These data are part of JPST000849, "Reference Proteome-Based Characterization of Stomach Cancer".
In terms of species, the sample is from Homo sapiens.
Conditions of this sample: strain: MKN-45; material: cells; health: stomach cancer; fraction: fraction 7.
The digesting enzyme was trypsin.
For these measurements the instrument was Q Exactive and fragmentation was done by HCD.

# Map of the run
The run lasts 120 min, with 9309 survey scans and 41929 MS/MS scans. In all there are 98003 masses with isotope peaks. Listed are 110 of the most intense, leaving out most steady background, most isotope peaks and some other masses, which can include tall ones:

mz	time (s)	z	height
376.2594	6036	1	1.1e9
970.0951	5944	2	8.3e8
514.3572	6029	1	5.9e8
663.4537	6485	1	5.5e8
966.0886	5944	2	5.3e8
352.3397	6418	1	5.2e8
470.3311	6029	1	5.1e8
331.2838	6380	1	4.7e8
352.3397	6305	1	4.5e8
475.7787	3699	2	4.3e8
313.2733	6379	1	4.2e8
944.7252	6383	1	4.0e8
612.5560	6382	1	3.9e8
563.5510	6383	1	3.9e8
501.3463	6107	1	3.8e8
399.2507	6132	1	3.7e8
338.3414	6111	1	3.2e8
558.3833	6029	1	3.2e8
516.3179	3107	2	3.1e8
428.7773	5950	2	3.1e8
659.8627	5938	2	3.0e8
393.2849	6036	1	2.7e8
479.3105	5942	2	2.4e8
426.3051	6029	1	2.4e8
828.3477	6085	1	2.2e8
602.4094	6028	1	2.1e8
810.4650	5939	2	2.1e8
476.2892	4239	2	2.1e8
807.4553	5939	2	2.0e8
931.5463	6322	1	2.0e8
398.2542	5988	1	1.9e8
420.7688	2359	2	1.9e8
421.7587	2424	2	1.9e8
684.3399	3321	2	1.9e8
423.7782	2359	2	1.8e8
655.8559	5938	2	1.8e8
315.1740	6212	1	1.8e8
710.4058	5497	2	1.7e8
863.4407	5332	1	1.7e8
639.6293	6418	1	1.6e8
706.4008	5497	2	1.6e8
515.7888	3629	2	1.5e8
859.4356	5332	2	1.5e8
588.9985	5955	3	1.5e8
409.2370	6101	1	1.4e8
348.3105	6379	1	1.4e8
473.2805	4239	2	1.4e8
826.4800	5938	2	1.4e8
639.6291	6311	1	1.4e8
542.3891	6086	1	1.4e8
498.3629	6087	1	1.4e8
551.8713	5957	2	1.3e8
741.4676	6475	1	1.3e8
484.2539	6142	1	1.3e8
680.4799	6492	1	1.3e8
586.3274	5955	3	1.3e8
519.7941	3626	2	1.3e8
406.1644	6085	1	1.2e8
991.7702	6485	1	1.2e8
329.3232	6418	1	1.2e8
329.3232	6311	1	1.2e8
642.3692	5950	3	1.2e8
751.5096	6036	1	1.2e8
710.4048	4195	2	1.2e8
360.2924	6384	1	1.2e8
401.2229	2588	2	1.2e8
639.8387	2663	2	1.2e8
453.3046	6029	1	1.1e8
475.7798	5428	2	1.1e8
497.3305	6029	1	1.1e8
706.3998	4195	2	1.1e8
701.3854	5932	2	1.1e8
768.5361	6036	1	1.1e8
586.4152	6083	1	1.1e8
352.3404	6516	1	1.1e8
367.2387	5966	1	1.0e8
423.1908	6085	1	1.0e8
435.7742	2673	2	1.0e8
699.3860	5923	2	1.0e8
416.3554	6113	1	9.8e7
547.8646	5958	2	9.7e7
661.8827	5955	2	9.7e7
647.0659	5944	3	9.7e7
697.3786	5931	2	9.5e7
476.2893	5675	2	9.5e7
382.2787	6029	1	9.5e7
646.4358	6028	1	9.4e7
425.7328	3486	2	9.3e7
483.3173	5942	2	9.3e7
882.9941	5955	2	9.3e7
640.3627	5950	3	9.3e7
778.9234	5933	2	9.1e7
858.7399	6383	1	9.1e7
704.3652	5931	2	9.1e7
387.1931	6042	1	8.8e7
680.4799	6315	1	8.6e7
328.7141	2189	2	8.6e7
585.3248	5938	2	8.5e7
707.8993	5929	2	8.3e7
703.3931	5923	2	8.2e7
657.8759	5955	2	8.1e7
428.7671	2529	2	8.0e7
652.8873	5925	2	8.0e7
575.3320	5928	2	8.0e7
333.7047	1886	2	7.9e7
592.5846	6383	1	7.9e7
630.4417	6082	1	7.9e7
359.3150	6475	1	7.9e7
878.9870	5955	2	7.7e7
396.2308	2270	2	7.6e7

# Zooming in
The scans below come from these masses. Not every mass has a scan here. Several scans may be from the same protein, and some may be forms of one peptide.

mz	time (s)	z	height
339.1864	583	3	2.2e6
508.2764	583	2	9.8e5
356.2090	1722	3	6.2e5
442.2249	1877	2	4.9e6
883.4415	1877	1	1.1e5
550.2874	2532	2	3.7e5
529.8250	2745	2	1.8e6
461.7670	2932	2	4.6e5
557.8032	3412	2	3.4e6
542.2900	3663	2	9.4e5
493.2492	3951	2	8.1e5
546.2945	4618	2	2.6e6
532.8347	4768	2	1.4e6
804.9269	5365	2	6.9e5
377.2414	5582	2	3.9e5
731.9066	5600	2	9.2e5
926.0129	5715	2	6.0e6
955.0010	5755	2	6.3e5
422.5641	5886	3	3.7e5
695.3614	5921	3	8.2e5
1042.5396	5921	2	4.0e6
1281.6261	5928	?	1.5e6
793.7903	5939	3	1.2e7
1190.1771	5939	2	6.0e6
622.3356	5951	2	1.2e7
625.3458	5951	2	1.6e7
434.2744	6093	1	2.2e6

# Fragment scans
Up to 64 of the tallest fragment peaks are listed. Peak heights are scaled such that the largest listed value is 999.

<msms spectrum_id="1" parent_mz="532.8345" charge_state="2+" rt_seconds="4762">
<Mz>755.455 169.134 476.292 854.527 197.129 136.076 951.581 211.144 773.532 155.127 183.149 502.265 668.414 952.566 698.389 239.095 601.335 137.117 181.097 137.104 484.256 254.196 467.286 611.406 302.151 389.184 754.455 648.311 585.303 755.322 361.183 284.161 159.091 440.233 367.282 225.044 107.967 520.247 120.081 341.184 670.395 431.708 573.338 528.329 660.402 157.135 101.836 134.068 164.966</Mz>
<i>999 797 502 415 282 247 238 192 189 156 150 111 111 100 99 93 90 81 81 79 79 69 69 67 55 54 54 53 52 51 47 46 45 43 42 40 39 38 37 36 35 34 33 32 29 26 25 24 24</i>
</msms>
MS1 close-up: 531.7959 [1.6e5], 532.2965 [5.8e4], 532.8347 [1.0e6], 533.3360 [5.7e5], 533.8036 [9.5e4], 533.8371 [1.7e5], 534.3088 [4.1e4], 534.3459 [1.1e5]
Fragment annotation: 155.127 y1 +K[+8.0142], 254.196 y2 +V, 367.282 y3 +L, 611.406 y5 +PF, 668.414 y6 +G, 755.455 y7 +S, 854.527 y8 +V, 951.581 y9 +P, 476.292 y9^2, 211.144 b2 +IP, 698.389 b7, 137.117 y1-H2O, 467.286 y9-H2O^2, 183.149 a2, 670.395 a7, 169.134 int. PV-CO, 197.129 int. PV, 284.161 int. PVS, 302.151 int. GPF, 341.184 int. PVSG, 389.184 int. SGPF, 585.303 int. PVSGPF, 120.081 F immonium
Best match: IPVSGPFLVK[+8.0142]
ID confidence: confident, 99%

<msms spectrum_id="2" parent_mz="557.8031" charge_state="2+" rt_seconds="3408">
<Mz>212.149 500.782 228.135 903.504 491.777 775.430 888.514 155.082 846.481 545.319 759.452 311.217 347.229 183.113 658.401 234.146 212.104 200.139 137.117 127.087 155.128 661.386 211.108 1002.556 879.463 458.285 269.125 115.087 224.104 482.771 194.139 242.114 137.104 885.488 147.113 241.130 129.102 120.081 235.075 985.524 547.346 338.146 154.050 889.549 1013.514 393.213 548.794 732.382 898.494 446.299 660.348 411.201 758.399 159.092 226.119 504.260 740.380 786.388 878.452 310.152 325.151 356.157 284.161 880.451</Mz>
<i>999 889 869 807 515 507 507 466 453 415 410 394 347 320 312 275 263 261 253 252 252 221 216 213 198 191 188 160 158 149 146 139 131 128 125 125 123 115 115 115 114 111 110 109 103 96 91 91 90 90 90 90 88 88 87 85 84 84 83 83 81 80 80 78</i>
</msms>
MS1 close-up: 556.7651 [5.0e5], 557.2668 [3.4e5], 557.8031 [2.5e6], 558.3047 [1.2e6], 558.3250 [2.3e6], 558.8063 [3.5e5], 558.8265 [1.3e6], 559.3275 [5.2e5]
Fragment annotation: 155.128 y1 +K[+8.0142], 212.149 y2 +G, 311.217 y3 +V, 458.285 y4 +F, 545.319 y5 +S, 658.401 y6 +L, 759.452 y7 +T, 846.481 y8 +S, 903.504 y9 +G, 500.782 y10^2 +P, 212.104 b3 +GGP, 269.125 b4 +G, 356.157 b5 +S, 137.117 y1-H2O, 194.139 y2-H2O, 885.488 y9-H2O, 491.777 y10-H2O^2, 338.146 b5-H2O, 241.130 a4, 548.794 parent-H2O^2, 127.087 int. GP-CO, 155.082 int. GP, 224.104 int. PGS-H2O, 242.114 int. PGS, 120.081 F immonium
Best match: GGPGSTLSFVGK[+8.0142]
ID confidence: confident, 99%

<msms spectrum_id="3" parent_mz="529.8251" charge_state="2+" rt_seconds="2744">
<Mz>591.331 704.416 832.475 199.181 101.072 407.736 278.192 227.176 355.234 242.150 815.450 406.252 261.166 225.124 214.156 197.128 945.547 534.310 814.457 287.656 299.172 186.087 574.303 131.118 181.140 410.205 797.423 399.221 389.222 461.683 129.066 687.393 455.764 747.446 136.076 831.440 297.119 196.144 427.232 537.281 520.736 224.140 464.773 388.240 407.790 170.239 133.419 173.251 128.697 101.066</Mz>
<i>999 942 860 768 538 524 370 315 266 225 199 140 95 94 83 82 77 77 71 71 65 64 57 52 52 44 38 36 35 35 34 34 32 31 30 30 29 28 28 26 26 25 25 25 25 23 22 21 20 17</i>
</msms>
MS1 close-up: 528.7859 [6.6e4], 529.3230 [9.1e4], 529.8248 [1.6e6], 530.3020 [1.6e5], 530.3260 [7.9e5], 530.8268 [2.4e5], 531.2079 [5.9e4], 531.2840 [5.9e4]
Fragment annotation: 181.140 y1 +R[+6.0201], 278.192 y2 +P, 406.252 y3 +Q, 534.310 y4 +Q, 591.331 y5 +G, 704.416 y6 +L, 832.475 y7 +Q, 227.176 b2 +LL, 355.234 b3 +Q, 261.166 y2-NH3, 388.240 y3-H2O, 389.222 y3-NH3, 574.303 y5-NH3, 287.656 y5-NH3^2, 687.393 y6-NH3, 815.450 y7-NH3, 464.773 y8-NH3^2, 199.181 a2, 186.087 int. GQ, 214.156 int. LQ-CO, 242.150 int. LQ, 299.172 int. QLG, 427.232 int. QLGQ, 101.072 Q immonium
Best match: LLQLGQQPR[+6.0201]
ID confidence: confident, 99%

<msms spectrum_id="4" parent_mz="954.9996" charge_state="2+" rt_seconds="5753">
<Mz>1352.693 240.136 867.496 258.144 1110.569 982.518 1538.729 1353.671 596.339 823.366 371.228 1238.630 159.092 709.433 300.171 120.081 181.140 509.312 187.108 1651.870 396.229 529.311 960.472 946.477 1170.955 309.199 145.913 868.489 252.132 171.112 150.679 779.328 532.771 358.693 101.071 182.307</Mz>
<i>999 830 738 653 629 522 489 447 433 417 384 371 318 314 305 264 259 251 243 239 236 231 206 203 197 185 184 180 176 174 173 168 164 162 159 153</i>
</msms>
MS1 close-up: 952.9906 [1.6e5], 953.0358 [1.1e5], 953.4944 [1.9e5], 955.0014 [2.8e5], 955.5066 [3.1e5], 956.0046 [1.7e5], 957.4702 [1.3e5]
Fragment annotation: 181.140 y1 +R[+6.0201], 309.199 y2 +Q, 396.229 y3 +S, 509.312 y4 +L, 596.339 y5 +S, 709.433 y6 +L, 867.496 y8 +GT, 982.518 y9 +D, 1110.569 y10 +Q, 1238.630 y11 +Q, 1352.693 y12 +N, 1651.870 y14 +LW, 258.144 b3 +GSL, 371.228 b4 +L, 240.136 b3-H2O, 946.477 parent-NH3^2, 300.171 int. LW, 101.071 Q immonium, 159.092 W immonium
Best match: GSLLWNQQDGTLSLSQR[+6.0201]
ID confidence: confident, 99%

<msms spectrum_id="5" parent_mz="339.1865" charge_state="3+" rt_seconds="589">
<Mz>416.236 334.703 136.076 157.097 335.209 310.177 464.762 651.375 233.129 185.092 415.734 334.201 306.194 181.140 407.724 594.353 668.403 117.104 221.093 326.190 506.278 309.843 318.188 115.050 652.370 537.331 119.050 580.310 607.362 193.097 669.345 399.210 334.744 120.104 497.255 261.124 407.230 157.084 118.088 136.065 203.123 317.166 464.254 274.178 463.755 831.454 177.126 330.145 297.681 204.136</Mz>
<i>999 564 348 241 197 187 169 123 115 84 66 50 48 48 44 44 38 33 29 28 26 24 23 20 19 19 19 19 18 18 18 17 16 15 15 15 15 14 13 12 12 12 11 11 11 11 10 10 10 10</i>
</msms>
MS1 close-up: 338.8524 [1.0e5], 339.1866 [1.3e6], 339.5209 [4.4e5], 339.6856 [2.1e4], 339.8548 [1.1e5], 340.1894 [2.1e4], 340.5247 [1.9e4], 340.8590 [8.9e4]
Fragment annotation: 181.140 y1 +R[+6.0201], 335.209 y3 +PG, 306.194 y6^2 +GGR[+6.0201], 668.403 y7 +G, 334.703 y7^2, 831.454 y8 +Y, 416.236 y8^2, 464.762 y9^2 +P, 310.177 y9^3, 185.092 b2 +SP, 318.188 y3-NH3, 537.331 y5-NH3, 594.353 y6-NH3, 297.681 y6-NH3^2, 651.375 y7-NH3, 326.190 y7-NH3^2, 407.724 y8-NH3^2, 330.145 b3-H2O, 157.097 a2, 115.050 int. GG, 193.097 int. YG-CO, 221.093 int. YG, 233.129 int. PY-CO, 261.124 int. PY, 136.076 Y immonium
Best match: SPYGGGR[+6.0201]PGR[+6.0201]
ID confidence: confident, 99%

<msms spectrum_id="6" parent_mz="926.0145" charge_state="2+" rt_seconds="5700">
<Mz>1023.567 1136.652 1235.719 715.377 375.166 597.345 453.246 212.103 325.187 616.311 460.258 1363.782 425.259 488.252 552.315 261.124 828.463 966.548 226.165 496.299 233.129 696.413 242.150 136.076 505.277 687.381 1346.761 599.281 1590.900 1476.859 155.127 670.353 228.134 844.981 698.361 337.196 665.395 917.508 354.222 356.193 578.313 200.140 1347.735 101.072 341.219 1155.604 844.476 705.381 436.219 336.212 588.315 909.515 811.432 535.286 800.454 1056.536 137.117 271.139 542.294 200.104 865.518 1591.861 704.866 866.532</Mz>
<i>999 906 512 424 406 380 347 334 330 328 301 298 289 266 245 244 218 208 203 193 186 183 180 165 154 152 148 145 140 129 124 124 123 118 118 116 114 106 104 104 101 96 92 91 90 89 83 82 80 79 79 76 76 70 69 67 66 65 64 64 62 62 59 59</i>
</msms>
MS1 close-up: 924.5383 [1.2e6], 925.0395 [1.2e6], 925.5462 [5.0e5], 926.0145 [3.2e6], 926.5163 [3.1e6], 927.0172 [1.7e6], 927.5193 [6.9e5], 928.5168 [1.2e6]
Fragment annotation: 155.127 y1 +K[+8.0142], 226.165 y2 +A, 354.222 y3 +Q, 425.259 y4 +A, 496.299 y5 +A, 597.345 y6 +T, 696.413 y7 +V, 909.515 y9 +NV, 966.548 y10 +G, 1023.567 y11 +G, 1136.652 y12 +I, 1235.719 y13 +V, 1363.782 y14 +Q, 1476.859 y15 +L, 1590.900 y16 +N, 844.476 y17^2 +P, 261.124 b2 +YP, 375.166 b3 +N, 488.252 b4 +L, 616.311 b5 +Q, 715.377 b6 +V, 828.463 b7 +I, 1056.536 b10 +GGN, 1155.604 b11 +V, 137.117 y1-H2O, 336.212 y3-H2O, 337.196 y3-NH3, 1346.761 y14-NH3, 599.281 b5-NH3, 698.361 b6-NH3, 811.432 b7-NH3, 233.129 a2, 460.258 a4, 588.315 a5, 687.381 a6, 917.508 parent-NH3^2, 200.104 int. AQ, 200.140 int. NL-CO, 212.103 int. PN, 228.134 int. NL, 242.150 int. LQ, 271.139 int. GNV, 325.187 int. PNL, 341.219 int. LQV, 356.193 int. NLQ, 453.246 int. PNLQ, 552.315 int. PNLQV, 665.395 int. PNLQVI, 101.072 Q immonium, 136.076 Y immonium, 844.981 y17^2 isotope
Best match: YPNLQVIGGNVVTAAQAK[+8.0142]
ID confidence: confident, 99%

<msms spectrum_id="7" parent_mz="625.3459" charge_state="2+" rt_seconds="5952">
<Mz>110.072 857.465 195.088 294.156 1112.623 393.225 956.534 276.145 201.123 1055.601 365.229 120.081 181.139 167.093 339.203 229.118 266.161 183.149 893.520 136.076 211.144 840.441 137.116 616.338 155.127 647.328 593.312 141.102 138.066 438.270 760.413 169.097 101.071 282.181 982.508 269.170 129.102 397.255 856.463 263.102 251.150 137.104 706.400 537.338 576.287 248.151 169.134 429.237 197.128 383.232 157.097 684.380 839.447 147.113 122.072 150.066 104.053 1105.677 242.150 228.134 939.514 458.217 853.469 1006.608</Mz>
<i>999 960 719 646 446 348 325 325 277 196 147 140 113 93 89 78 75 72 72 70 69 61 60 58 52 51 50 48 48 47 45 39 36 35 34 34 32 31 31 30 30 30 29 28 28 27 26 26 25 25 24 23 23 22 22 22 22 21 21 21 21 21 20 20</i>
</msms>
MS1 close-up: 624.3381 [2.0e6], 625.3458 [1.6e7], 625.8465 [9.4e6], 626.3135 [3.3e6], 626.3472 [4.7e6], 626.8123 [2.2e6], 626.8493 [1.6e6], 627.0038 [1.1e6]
Fragment annotation: 181.139 y1 +R[+6.0201], 576.287 y4 +TYM, 647.328 y5 +A, 760.413 y6 +L, 857.465 y7 +P, 429.237 y7^2, 956.534 y8 +V, 1055.601 y9 +V, 1112.623 y10 +G, 195.088 b2 +HG, 294.156 b3 +V, 393.225 b4 +V, 458.217 y3-NH3, 839.447 y7-H2O, 840.441 y7-NH3, 939.514 y8-NH3, 276.145 b3-H2O, 167.093 a2, 266.161 a3, 365.229 a4, 616.338 parent-H2O^2, 129.102 int. GV-CO, 157.097 int. GV, 169.134 int. VP-CO, 183.149 int. PL-CO, 197.128 int. VP, 211.144 int. PL, 282.181 int. PLA, 383.232 int. PLAT, 104.053 M immonium, 110.072 H immonium, 136.076 Y immonium
Best match: HGVVPLATYMR[+6.0201]
ID confidence: confident, 99%

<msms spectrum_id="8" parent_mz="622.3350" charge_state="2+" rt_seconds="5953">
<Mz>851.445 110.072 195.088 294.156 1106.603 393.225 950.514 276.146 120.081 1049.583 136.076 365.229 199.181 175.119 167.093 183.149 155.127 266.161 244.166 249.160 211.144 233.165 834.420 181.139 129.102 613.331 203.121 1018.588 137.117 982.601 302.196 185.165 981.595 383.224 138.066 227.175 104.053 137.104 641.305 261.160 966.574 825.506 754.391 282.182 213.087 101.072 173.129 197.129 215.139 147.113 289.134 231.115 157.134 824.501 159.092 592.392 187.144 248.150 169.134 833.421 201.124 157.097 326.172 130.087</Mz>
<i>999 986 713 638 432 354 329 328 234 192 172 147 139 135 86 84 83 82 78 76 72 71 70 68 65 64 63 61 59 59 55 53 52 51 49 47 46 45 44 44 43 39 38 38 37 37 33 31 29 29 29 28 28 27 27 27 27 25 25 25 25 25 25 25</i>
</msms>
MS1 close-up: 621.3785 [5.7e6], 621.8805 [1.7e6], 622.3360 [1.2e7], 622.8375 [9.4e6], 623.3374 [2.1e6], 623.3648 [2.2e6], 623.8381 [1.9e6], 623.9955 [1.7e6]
Relative to scan 7, this peptide measures about 6.02 Da lighter. Recurring here: scan 7's b2, b3 and b4. Moved by the same mass: that scan's y1 to 175.119, y5 to 641.305, y6 to 754.391, y7 to 851.445, y8 to 950.514.
Fragment annotation: 175.119 y1 +R, 641.305 y5, 754.391 y6 +L, 851.445 y7 +P, 950.514 y8 +V, 1049.583 y9 +V, 1106.603 y10 +G, 195.088 b2 +HG, 294.156 b3 +V, 393.225 b4 +V, 289.134 y2-NH3, 834.420 y7-NH3, 276.146 b3-H2O, 167.093 a2, 266.161 a3, 365.229 a4, 613.331 parent-H2O^2, 129.102 int. GV-CO, 157.097 int. GV, 169.134 int. VP-CO, 183.149 int. PL-CO, 197.129 int. VP, 211.144 int. PL, 282.182 int. PLA, 104.053 M immonium, 110.072 H immonium, 136.076 Y immonium
Best match: HGVVPLATYMR
ID confidence: confident, 99%

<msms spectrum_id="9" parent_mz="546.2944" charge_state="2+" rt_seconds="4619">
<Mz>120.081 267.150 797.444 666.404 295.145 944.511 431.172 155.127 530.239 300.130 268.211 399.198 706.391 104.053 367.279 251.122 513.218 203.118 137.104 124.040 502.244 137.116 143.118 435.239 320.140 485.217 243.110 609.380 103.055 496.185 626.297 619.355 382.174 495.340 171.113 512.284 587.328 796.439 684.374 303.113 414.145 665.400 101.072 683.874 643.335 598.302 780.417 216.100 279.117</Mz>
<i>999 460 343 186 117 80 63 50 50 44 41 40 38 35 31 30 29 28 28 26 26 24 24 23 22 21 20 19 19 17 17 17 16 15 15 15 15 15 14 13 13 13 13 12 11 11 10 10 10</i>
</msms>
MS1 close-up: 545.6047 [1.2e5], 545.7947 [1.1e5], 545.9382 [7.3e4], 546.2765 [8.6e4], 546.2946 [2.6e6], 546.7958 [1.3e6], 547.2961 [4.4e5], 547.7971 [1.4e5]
Fragment annotation: 155.127 y1 +K[+8.0142], 268.211 y2 +L, 367.279 y3 +V, 495.340 y4 +Q, 609.380 y5 +N, 666.404 y6 +G, 797.444 y7 +M, 944.511 y8 +F, 295.145 b2 +FF, 137.116 y1-H2O, 780.417 y7-NH3, 267.150 a2, 243.110 int. NQ, 251.122 int. FM-CO, 279.117 int. FM, 300.130 int. GNQ, 303.113 int. MGN, 399.198 int. GNQV, 431.172 int. MGNQ, 101.072 Q immonium, 104.053 M immonium, 120.081 F immonium
Best match: FFMGNQVLK[+8.0142]
ID confidence: confident, 99%

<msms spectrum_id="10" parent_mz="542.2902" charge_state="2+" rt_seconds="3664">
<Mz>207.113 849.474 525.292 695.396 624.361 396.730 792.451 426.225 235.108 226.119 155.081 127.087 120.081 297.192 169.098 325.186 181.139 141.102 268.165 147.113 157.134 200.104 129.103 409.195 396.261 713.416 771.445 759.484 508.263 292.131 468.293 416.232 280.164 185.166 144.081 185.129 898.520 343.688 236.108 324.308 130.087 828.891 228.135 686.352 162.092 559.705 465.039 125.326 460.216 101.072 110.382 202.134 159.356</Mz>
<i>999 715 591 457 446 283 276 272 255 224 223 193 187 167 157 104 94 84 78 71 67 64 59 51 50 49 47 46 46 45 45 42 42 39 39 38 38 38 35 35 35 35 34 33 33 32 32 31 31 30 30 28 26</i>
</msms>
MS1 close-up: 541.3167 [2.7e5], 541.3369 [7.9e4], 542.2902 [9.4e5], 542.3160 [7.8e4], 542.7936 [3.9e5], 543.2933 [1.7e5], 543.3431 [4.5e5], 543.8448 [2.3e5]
Fragment annotation: 181.139 y1 +R[+6.0201], 426.225 y3 +MN, 525.292 y4 +V, 624.361 y5 +V, 695.396 y6 +A, 792.451 y7 +P, 396.730 y7^2, 849.474 y8 +G, 235.108 b2 +SF, 292.131 b3 +G, 460.216 b5 +PA, 409.195 y3-NH3, 508.263 y4-NH3, 207.113 a2, 127.087 int. GP-CO, 141.102 int. PA-CO, 155.081 int. GP, 169.098 int. PA, 226.119 int. GPA, 268.165 int. PAV, 325.186 int. GPAV, 120.081 F immonium
Best match: SFGPAVVMNR[+6.0201]
ID confidence: confident, 99%

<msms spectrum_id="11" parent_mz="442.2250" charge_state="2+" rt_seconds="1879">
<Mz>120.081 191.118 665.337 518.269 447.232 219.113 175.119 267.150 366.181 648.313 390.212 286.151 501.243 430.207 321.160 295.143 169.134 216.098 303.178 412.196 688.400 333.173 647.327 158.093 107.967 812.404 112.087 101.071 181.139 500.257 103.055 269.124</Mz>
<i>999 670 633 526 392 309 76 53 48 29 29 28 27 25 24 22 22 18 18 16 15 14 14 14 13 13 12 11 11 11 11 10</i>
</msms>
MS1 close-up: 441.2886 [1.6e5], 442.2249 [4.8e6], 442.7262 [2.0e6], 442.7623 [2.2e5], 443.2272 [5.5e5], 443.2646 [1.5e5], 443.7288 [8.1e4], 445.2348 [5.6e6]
Fragment annotation: 175.119 y1 +R, 303.178 y2 +Q, 390.212 y3 +S, 447.232 y4 +G, 518.269 y5 +A, 665.337 y6 +F, 333.173 y6^2, 812.404 y7 +F, 219.113 b2 +AF, 366.181 b3 +F, 158.093 y1-NH3, 286.151 y2-NH3, 430.207 y4-NH3, 500.257 y5-H2O, 501.243 y5-NH3, 647.327 y6-H2O, 648.313 y6-NH3, 191.118 a2, 216.098 int. SQ, 267.150 int. FF-CO, 295.143 int. FF, 101.071 Q immonium, 112.087 R-NH3 immonium, 120.081 F immonium
Best match: AFFAGSQR
ID confidence: confident, 99%

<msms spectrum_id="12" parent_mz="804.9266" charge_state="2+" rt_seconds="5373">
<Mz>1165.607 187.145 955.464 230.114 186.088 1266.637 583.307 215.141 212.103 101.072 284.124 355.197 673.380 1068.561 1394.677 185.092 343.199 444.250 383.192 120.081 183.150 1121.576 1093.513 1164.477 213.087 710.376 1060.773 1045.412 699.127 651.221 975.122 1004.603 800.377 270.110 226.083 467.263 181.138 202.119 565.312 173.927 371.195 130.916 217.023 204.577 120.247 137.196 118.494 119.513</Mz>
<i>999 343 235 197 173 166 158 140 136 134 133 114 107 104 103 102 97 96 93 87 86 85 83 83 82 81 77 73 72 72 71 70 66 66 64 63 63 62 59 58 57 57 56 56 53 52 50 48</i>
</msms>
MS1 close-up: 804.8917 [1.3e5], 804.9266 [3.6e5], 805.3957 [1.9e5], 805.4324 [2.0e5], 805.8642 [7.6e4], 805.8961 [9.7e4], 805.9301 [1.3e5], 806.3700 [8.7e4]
Fragment annotation: 181.138 y1 +R[+6.0201], 710.376 y5, 955.464 y8 +GST, 1068.561 y9 +I, 1165.607 y10 +P, 583.307 y10^2, 1266.637 y11 +T, 215.141 b2 +TI, 343.199 b3 +Q, 444.250 b4 +T, 187.145 a2, 202.119 int. QT-CO, 212.103 int. QT-H2O, 230.114 int. QT, 355.197 int. PIGS, 101.072 Q immonium
Best match: TIQTPIGSTWNTQR[+6.0201]
ID confidence: confident, 99%

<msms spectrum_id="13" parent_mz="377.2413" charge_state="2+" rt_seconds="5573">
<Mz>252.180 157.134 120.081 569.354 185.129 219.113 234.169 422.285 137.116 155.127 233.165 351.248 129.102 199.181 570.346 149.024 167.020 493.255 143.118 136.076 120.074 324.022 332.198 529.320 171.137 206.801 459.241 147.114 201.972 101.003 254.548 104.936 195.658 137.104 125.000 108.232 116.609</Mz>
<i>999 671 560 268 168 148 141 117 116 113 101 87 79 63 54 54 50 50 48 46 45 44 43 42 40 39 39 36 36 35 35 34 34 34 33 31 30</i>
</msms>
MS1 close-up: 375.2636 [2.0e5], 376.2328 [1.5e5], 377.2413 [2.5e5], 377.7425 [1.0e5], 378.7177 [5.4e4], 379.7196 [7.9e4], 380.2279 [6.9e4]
Fragment annotation: 155.127 y1 +K[+8.0142], 252.180 y2 +P, 351.248 y3 +V, 422.285 y4 +A, 569.354 y5 +F, 185.129 b2 +AL, 332.198 b3 +F, 137.116 y1-H2O, 234.169 y2-H2O, 157.134 a2, 219.113 int. FA, 120.081 F immonium
Best match: ALFAVPK[+8.0142]
ID confidence: confident, 99%

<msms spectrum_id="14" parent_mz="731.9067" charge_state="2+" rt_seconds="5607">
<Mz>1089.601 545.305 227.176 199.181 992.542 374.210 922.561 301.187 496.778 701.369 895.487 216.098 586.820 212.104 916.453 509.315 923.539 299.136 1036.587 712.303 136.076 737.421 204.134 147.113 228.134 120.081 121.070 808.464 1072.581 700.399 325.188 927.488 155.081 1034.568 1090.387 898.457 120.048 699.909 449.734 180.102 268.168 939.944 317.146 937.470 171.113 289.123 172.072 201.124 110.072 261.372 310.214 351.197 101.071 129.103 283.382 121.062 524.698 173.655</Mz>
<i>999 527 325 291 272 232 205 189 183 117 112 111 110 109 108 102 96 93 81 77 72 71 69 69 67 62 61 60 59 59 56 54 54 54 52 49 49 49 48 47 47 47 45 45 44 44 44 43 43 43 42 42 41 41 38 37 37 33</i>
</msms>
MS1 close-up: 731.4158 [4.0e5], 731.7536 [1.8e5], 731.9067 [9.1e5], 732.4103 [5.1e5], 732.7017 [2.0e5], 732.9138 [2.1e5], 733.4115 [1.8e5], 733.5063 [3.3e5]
Fragment annotation: 268.168 y2 +SR[+6.0201], 509.315 y4 +QL, 737.421 y6 +LD, 808.464 y7 +A, 895.487 y8 +S, 992.542 y9 +P, 496.778 y9^2, 1089.601 y10 +P, 545.305 y10^2, 227.176 b2 +II, 374.210 b3 +M[+15.9949], 1072.581 y10-NH3, 310.214 b3-CH4SO, 199.181 a2, 699.909 parent-CH4SO^2, 201.124 int. LS, 101.071 Q immonium
Best match: IIM[+15.9949]PPSALDQLSR[+6.0201]
ID confidence: confident, 99%

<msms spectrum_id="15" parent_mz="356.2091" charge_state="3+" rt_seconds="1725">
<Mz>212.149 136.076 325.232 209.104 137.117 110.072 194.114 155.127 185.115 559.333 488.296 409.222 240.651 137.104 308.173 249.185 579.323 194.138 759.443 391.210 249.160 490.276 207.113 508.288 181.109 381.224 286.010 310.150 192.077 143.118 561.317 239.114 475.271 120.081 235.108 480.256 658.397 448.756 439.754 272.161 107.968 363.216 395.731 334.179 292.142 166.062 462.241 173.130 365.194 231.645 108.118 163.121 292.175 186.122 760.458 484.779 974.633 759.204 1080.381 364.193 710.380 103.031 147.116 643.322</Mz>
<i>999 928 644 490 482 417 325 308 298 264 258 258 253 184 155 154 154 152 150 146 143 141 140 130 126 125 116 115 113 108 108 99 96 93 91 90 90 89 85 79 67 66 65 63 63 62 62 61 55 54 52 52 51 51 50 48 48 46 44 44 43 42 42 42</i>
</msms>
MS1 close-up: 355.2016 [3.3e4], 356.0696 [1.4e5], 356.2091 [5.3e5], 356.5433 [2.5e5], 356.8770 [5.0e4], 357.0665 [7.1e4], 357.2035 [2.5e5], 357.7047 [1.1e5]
Fragment annotation: 155.127 y1 +K[+8.0142], 212.149 y2 +G, 325.232 y3 +L, 163.121 y3^2, 488.296 y4 +Y, 559.333 y5 +A, 658.397 y6 +V, 759.443 y7 +T, 448.756 y8^2 +H, 308.173 b3 +VAH, 409.222 b4 +T, 508.288 b5 +V, 579.323 b6 +A, 137.117 y1-H2O, 194.138 y2-H2O, 439.754 y8-H2O^2, 475.271 y9-H2O^2, 391.210 b4-H2O, 490.276 b5-H2O, 561.317 b6-H2O, 143.118 a2, 381.224 a4, 181.109 int. AH-CO, 207.113 int. AY-CO, 209.104 int. AH, 235.108 int. AY, 239.114 int. HT, 272.161 int. TVA, 292.142 int. AHT-H2O, 310.150 int. AHT, 334.179 int. VAY, 110.072 H immonium, 136.076 Y immonium
Best match: VAHTVAYLGK[+8.0142]
ID confidence: confident, 99%

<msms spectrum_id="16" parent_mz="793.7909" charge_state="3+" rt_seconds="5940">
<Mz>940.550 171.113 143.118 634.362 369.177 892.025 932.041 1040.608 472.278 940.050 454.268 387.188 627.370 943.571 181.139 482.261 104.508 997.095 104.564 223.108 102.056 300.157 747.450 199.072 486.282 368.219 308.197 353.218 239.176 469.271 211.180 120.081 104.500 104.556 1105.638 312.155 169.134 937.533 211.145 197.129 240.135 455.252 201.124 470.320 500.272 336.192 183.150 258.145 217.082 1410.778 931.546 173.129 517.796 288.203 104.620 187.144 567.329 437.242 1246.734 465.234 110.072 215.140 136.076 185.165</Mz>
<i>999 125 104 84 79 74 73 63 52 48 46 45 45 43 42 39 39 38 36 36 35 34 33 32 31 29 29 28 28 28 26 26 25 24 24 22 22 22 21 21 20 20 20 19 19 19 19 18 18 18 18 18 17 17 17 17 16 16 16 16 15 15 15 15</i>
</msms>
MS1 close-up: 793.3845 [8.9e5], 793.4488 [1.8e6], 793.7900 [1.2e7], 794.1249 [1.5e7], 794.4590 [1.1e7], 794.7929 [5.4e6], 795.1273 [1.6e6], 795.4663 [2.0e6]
Fragment annotation: 181.139 y1 +R[+6.0201], 634.362 y6, 747.450 y7 +L, 943.571 y9 +PV, 1410.778 y13, 892.025 y16^2 +PLR[+6.0201], 940.550 y17^2 +P, 997.095 y18^2 +L, 1040.608 y19^2 +S, 171.113 b2 +GL, 300.157 b3 +E, 387.188 b4 +S, 500.272 b5 +L, 931.546 y17-H2O^2, 932.041 y17-NH3^2, 369.177 b4-H2O, 482.261 b5-H2O, 143.118 a2, 472.278 a5, 169.134 int. PV-CO, 173.129 int. SL-CO, 183.150 int. LP-CO, 197.129 int. PV, 199.072 int. ES-H2O, 201.124 int. SL, 211.145 int. LP, 217.082 int. ES, 308.197 int. LPP, 470.320 int. PPLR[+6.0201], 102.056 E immonium
Best match: GLESLPPLR[+6.0201]PQQNPVLPVAGER[+6.0201]
ID confidence: fairly confident, 90%

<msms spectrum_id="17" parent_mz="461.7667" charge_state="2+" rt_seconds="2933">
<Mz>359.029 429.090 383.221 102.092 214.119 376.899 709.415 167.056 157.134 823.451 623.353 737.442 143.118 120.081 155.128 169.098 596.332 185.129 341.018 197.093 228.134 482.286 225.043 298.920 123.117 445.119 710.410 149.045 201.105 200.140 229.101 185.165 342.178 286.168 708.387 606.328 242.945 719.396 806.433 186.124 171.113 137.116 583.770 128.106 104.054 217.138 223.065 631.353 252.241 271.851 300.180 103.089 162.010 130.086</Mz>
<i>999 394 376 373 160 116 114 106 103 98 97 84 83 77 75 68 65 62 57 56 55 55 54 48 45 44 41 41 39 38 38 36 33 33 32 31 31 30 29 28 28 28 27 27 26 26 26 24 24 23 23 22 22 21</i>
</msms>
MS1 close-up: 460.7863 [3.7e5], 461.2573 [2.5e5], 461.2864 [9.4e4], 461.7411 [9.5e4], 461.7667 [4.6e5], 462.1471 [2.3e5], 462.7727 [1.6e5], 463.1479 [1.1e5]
Fragment annotation: 155.128 y1 +K[+8.0142], 286.168 y2 +M, 383.221 y3 +P, 482.286 y4 +V, 596.332 y5 +N, 709.415 y6 +I, 823.451 y7 +N, 214.119 b2 +VN, 137.116 y1-H2O, 806.433 y7-NH3, 197.093 b2-NH3, 186.124 a2, 342.178 int. NIN, 104.054 M immonium
Best match: VNINVPMK[+8.0142]
ID confidence: confident, 99%

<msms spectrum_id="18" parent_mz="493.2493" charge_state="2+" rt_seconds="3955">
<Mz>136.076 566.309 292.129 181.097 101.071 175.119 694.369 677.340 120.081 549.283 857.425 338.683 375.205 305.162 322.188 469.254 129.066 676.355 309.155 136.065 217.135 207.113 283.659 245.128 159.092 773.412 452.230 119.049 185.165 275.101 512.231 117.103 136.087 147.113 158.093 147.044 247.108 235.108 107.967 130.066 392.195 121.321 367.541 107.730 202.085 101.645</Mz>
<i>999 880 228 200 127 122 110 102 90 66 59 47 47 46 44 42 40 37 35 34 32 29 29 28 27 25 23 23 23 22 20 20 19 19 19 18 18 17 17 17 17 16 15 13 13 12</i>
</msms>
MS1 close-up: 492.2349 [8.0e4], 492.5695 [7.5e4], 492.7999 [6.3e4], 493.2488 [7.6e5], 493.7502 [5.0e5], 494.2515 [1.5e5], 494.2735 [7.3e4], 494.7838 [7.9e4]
Fragment annotation: 175.119 y1 +R, 322.188 y2 +F, 469.254 y3 +F, 566.309 y4 +P, 283.659 y4^2, 694.369 y5 +Q, 857.425 y6 +Y, 129.066 b2 +GA, 292.129 b3 +Y, 158.093 y1-NH3, 305.162 y2-NH3, 452.230 y3-NH3, 549.283 y4-NH3, 677.340 y5-NH3, 101.071 a2, 207.113 int. AY-CO, 217.135 int. PF-CO, 235.108 int. AY, 245.128 int. PF, 392.195 int. PFF, 120.081 F immonium, 136.076 Y immonium
Best match: GAYQPFFR
ID confidence: confident, 99%

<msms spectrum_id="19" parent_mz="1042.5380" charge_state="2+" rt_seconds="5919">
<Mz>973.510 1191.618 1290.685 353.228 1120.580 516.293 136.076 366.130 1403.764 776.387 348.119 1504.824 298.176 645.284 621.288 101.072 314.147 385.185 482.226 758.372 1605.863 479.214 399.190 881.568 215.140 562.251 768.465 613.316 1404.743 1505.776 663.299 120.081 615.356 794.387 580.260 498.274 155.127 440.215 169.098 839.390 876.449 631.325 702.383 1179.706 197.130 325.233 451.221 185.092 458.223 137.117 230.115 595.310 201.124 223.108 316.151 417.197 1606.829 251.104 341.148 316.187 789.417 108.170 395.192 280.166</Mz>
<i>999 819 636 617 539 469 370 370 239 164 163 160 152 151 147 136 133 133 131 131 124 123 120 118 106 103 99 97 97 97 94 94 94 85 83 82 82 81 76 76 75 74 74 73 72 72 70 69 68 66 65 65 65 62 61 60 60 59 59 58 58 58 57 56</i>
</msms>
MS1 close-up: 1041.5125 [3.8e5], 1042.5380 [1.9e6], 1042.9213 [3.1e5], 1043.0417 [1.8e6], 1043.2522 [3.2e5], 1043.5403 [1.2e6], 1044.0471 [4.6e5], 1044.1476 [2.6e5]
Fragment annotation: 155.127 y1 +K[+8.0142], 353.228 y3 +PT, 516.293 y4 +Y, 615.356 y5 +V, 702.383 y6 +S, 789.417 y7 +S, 876.449 y8 +S, 973.510 y9 +P, 1120.580 y10 +F, 1191.618 y11 +A, 1290.685 y12 +V, 1403.764 y13 +L, 1504.824 y14 +T, 1605.863 y15 +T, 251.104 b2 +YS, 366.130 b3 +D, 479.214 b4 +L, 580.260 b5 +T, 794.387 b7 +TL, 137.117 y1-H2O, 498.274 y4-H2O, 348.119 b3-H2O, 562.251 b5-H2O, 663.299 b6-H2O, 776.387 b7-H2O, 223.108 a2, 451.221 a4, 185.092 int. PS, 197.130 int. LT-H2O, 215.140 int. LT, 298.176 int. LTT-H2O, 316.151 int. SDL, 316.187 int. LTT, 417.197 int. SDLT, 458.223 int. PSSSV, 621.288 int. PSSSVY, 120.081 F immonium, 136.076 Y immonium
Best match: YSDLTTLVAFPSSSVYPTK[+8.0142]
ID confidence: confident, 99%

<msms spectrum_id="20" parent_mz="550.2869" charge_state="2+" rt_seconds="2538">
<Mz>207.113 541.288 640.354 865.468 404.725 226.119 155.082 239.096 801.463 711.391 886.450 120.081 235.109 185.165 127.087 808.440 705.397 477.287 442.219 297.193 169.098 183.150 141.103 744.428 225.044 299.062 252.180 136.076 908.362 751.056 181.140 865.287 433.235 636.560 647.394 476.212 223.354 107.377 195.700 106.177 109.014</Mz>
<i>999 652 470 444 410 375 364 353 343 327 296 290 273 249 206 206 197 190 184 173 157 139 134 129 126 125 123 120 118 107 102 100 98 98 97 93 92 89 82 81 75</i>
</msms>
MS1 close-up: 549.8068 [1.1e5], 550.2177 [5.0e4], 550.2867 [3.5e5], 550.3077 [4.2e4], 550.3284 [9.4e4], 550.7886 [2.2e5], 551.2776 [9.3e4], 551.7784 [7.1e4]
Against scan 10, the neutral mass is about 15.99 Da heavier. Shared peaks include scan 10's b2 and y1. Shifted by that mass: that scan's y3 to 442.219, y4 to 541.288, y5 to 640.354, y6 to 711.391, y7 to 808.440.
Fragment annotation: 181.140 y1 +R[+6.0201], 442.219 y3 +M[+15.9949]N, 541.288 y4 +V, 640.354 y5 +V, 711.391 y6 +A, 808.440 y7 +P, 404.725 y7^2, 865.468 y8 +G, 433.235 y8^2, 235.109 b2 +SF, 477.287 y4-CH4SO, 647.394 y6-CH4SO, 801.463 y8-CH4SO, 207.113 a2, 127.087 int. GP-CO, 141.103 int. PA-CO, 155.082 int. GP, 169.098 int. PA, 226.119 int. GPA, 120.081 F immonium
Best match: SFGPAVVM[+15.9949]NR[+6.0201]
ID confidence: confident, 99%

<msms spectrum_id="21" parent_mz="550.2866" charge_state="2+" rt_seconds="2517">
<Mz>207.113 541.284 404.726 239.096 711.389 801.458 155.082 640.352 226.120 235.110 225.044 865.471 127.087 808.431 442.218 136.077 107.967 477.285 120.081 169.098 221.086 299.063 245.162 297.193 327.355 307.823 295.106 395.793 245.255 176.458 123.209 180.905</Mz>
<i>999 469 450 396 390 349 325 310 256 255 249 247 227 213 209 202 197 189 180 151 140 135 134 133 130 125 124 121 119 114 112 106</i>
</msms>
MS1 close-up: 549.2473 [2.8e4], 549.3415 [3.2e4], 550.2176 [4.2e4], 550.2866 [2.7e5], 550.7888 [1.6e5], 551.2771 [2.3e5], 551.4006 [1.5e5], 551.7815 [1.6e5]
Same precursor as scan 20 and at about the same time. Shared peaks include that scan's b2, y3, y4, y5, y6, y7, y7^2 and y8.
Fragment annotation: 442.218 y3 +M[+15.9949]NR[+6.0201], 541.284 y4 +V, 640.352 y5 +V, 711.389 y6 +A, 808.431 y7 +P, 404.726 y7^2, 865.471 y8 +G, 235.110 b2 +SF, 477.285 y4-CH4SO, 207.113 a2, 127.087 int. GP-CO, 155.082 int. GP, 169.098 int. PA, 226.120 int. GPA, 120.081 F immonium
Best match: SFGPAVVM[+15.9949]NR[+6.0201]
ID confidence: confident, 99%

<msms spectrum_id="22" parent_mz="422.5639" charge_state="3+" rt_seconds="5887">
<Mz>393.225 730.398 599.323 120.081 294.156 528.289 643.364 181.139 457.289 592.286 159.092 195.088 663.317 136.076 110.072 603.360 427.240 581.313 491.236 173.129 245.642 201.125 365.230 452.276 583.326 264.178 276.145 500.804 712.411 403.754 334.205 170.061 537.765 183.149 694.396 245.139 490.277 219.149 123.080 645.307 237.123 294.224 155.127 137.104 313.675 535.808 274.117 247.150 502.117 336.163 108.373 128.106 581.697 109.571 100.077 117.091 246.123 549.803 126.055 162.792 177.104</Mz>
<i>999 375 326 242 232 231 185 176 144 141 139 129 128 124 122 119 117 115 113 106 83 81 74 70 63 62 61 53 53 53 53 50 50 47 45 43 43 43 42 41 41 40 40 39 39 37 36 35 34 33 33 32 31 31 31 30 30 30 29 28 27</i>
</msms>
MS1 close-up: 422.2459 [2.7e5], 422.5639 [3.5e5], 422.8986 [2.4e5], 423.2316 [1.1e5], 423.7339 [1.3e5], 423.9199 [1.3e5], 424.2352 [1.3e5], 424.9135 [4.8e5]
Against scan 7, this peptide measures about 15.99 Da heavier. Shared peaks include that scan's b2, b3, b4 and y1. Moved by the same mass: scan 7's y4 to 592.286, y5 to 663.317.
Fragment annotation: 181.139 y1 +R[+6.0201], 491.236 y3 +YM[+15.9949], 246.123 y3^2, 592.286 y4 +T, 663.317 y5 +A, 195.088 b2 +HG, 294.156 b3 +V, 393.225 b4 +V, 490.277 b5 +P, 245.642 b5^2, 603.360 b6 +L, 264.178 y2-CH4SO, 427.240 y3-CH4SO, 528.289 y4-CH4SO, 599.323 y5-CH4SO, 645.307 y5-H2O, 712.411 y6-CH4SO, 276.145 b3-H2O, 365.230 a4, 110.072 H immonium, 136.076 Y immonium
Best match: HGVVPLATYM[+15.9949]R[+6.0201]
ID confidence: confident, 99%

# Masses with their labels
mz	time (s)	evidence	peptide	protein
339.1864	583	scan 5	SPYGGGR[+6.0201]PGR[+6.0201]	RPS9
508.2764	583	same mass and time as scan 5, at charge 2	SPYGGGR[+6.0201]PGR[+6.0201]	RPS9
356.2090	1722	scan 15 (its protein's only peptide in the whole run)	VAHTVAYLGK[+8.0142]	PTGES (rests on one peptide)
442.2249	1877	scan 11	AFFAGSQR	GANAB
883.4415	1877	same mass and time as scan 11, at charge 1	AFFAGSQR	GANAB
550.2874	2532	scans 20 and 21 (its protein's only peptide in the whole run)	SFGPAVVM[+15.9949]NR[+6.0201]	AQP5 (rests on one peptide)
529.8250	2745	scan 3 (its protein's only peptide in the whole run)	LLQLGQQPR[+6.0201]	PKP3 (rests on one peptide)
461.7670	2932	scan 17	VNINVPMK[+8.0142]	CUL1
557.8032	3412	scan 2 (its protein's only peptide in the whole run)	GGPGSTLSFVGK[+8.0142]	TRIR (rests on one peptide)
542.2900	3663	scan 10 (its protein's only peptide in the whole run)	SFGPAVVMNR[+6.0201]	AQP5 (rests on one peptide)
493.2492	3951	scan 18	GAYQPFFR	GANAB (or a close relative)
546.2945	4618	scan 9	FFMGNQVLK[+8.0142]	XRCC5
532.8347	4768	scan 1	IPVSGPFLVK[+8.0142]	IGF2BP3
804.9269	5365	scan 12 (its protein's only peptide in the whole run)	TIQTPIGSTWNTQR[+6.0201]	UTP14A (or a close relative) (rests on one peptide)
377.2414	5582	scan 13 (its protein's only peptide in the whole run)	ALFAVPK[+8.0142]	NUDT21 (rests on one peptide)
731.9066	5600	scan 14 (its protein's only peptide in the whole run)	IIM[+15.9949]PPSALDQLSR[+6.0201]	UFD1 (rests on one peptide)
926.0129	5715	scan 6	YPNLQVIGGNVVTAAQAK[+8.0142]	IMPDH2
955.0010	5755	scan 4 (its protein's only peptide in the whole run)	GSLLWNQQDGTLSLSQR[+6.0201]	EMC10 (rests on one peptide)
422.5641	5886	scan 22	HGVVPLATYM[+15.9949]R[+6.0201]	RPL21
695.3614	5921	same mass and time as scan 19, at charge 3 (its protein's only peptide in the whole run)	YSDLTTLVAFPSSSVYPTK[+8.0142]	MCM3 (rests on one peptide)
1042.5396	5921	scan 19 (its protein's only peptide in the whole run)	YSDLTTLVAFPSSSVYPTK[+8.0142]	MCM3 (rests on one peptide)
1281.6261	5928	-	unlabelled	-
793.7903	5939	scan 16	GLESLPPLR[+6.0201]PQQNPVLPVAGER[+6.0201]	MARS1
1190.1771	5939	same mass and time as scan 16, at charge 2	GLESLPPLR[+6.0201]PQQNPVLPVAGER[+6.0201]	MARS1
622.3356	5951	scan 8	HGVVPLATYMR	RPL21
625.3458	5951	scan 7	HGVVPLATYMR[+6.0201]	RPL21
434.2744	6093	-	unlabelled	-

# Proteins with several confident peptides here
- Scans 11 and 18: 2 peptides of Neutral alpha-glucosidase AB (GANAB, Q14697). These scans cover residues 603-610 and 667-674 of its 944 residues. 1 of the peptides could also come from a close relative.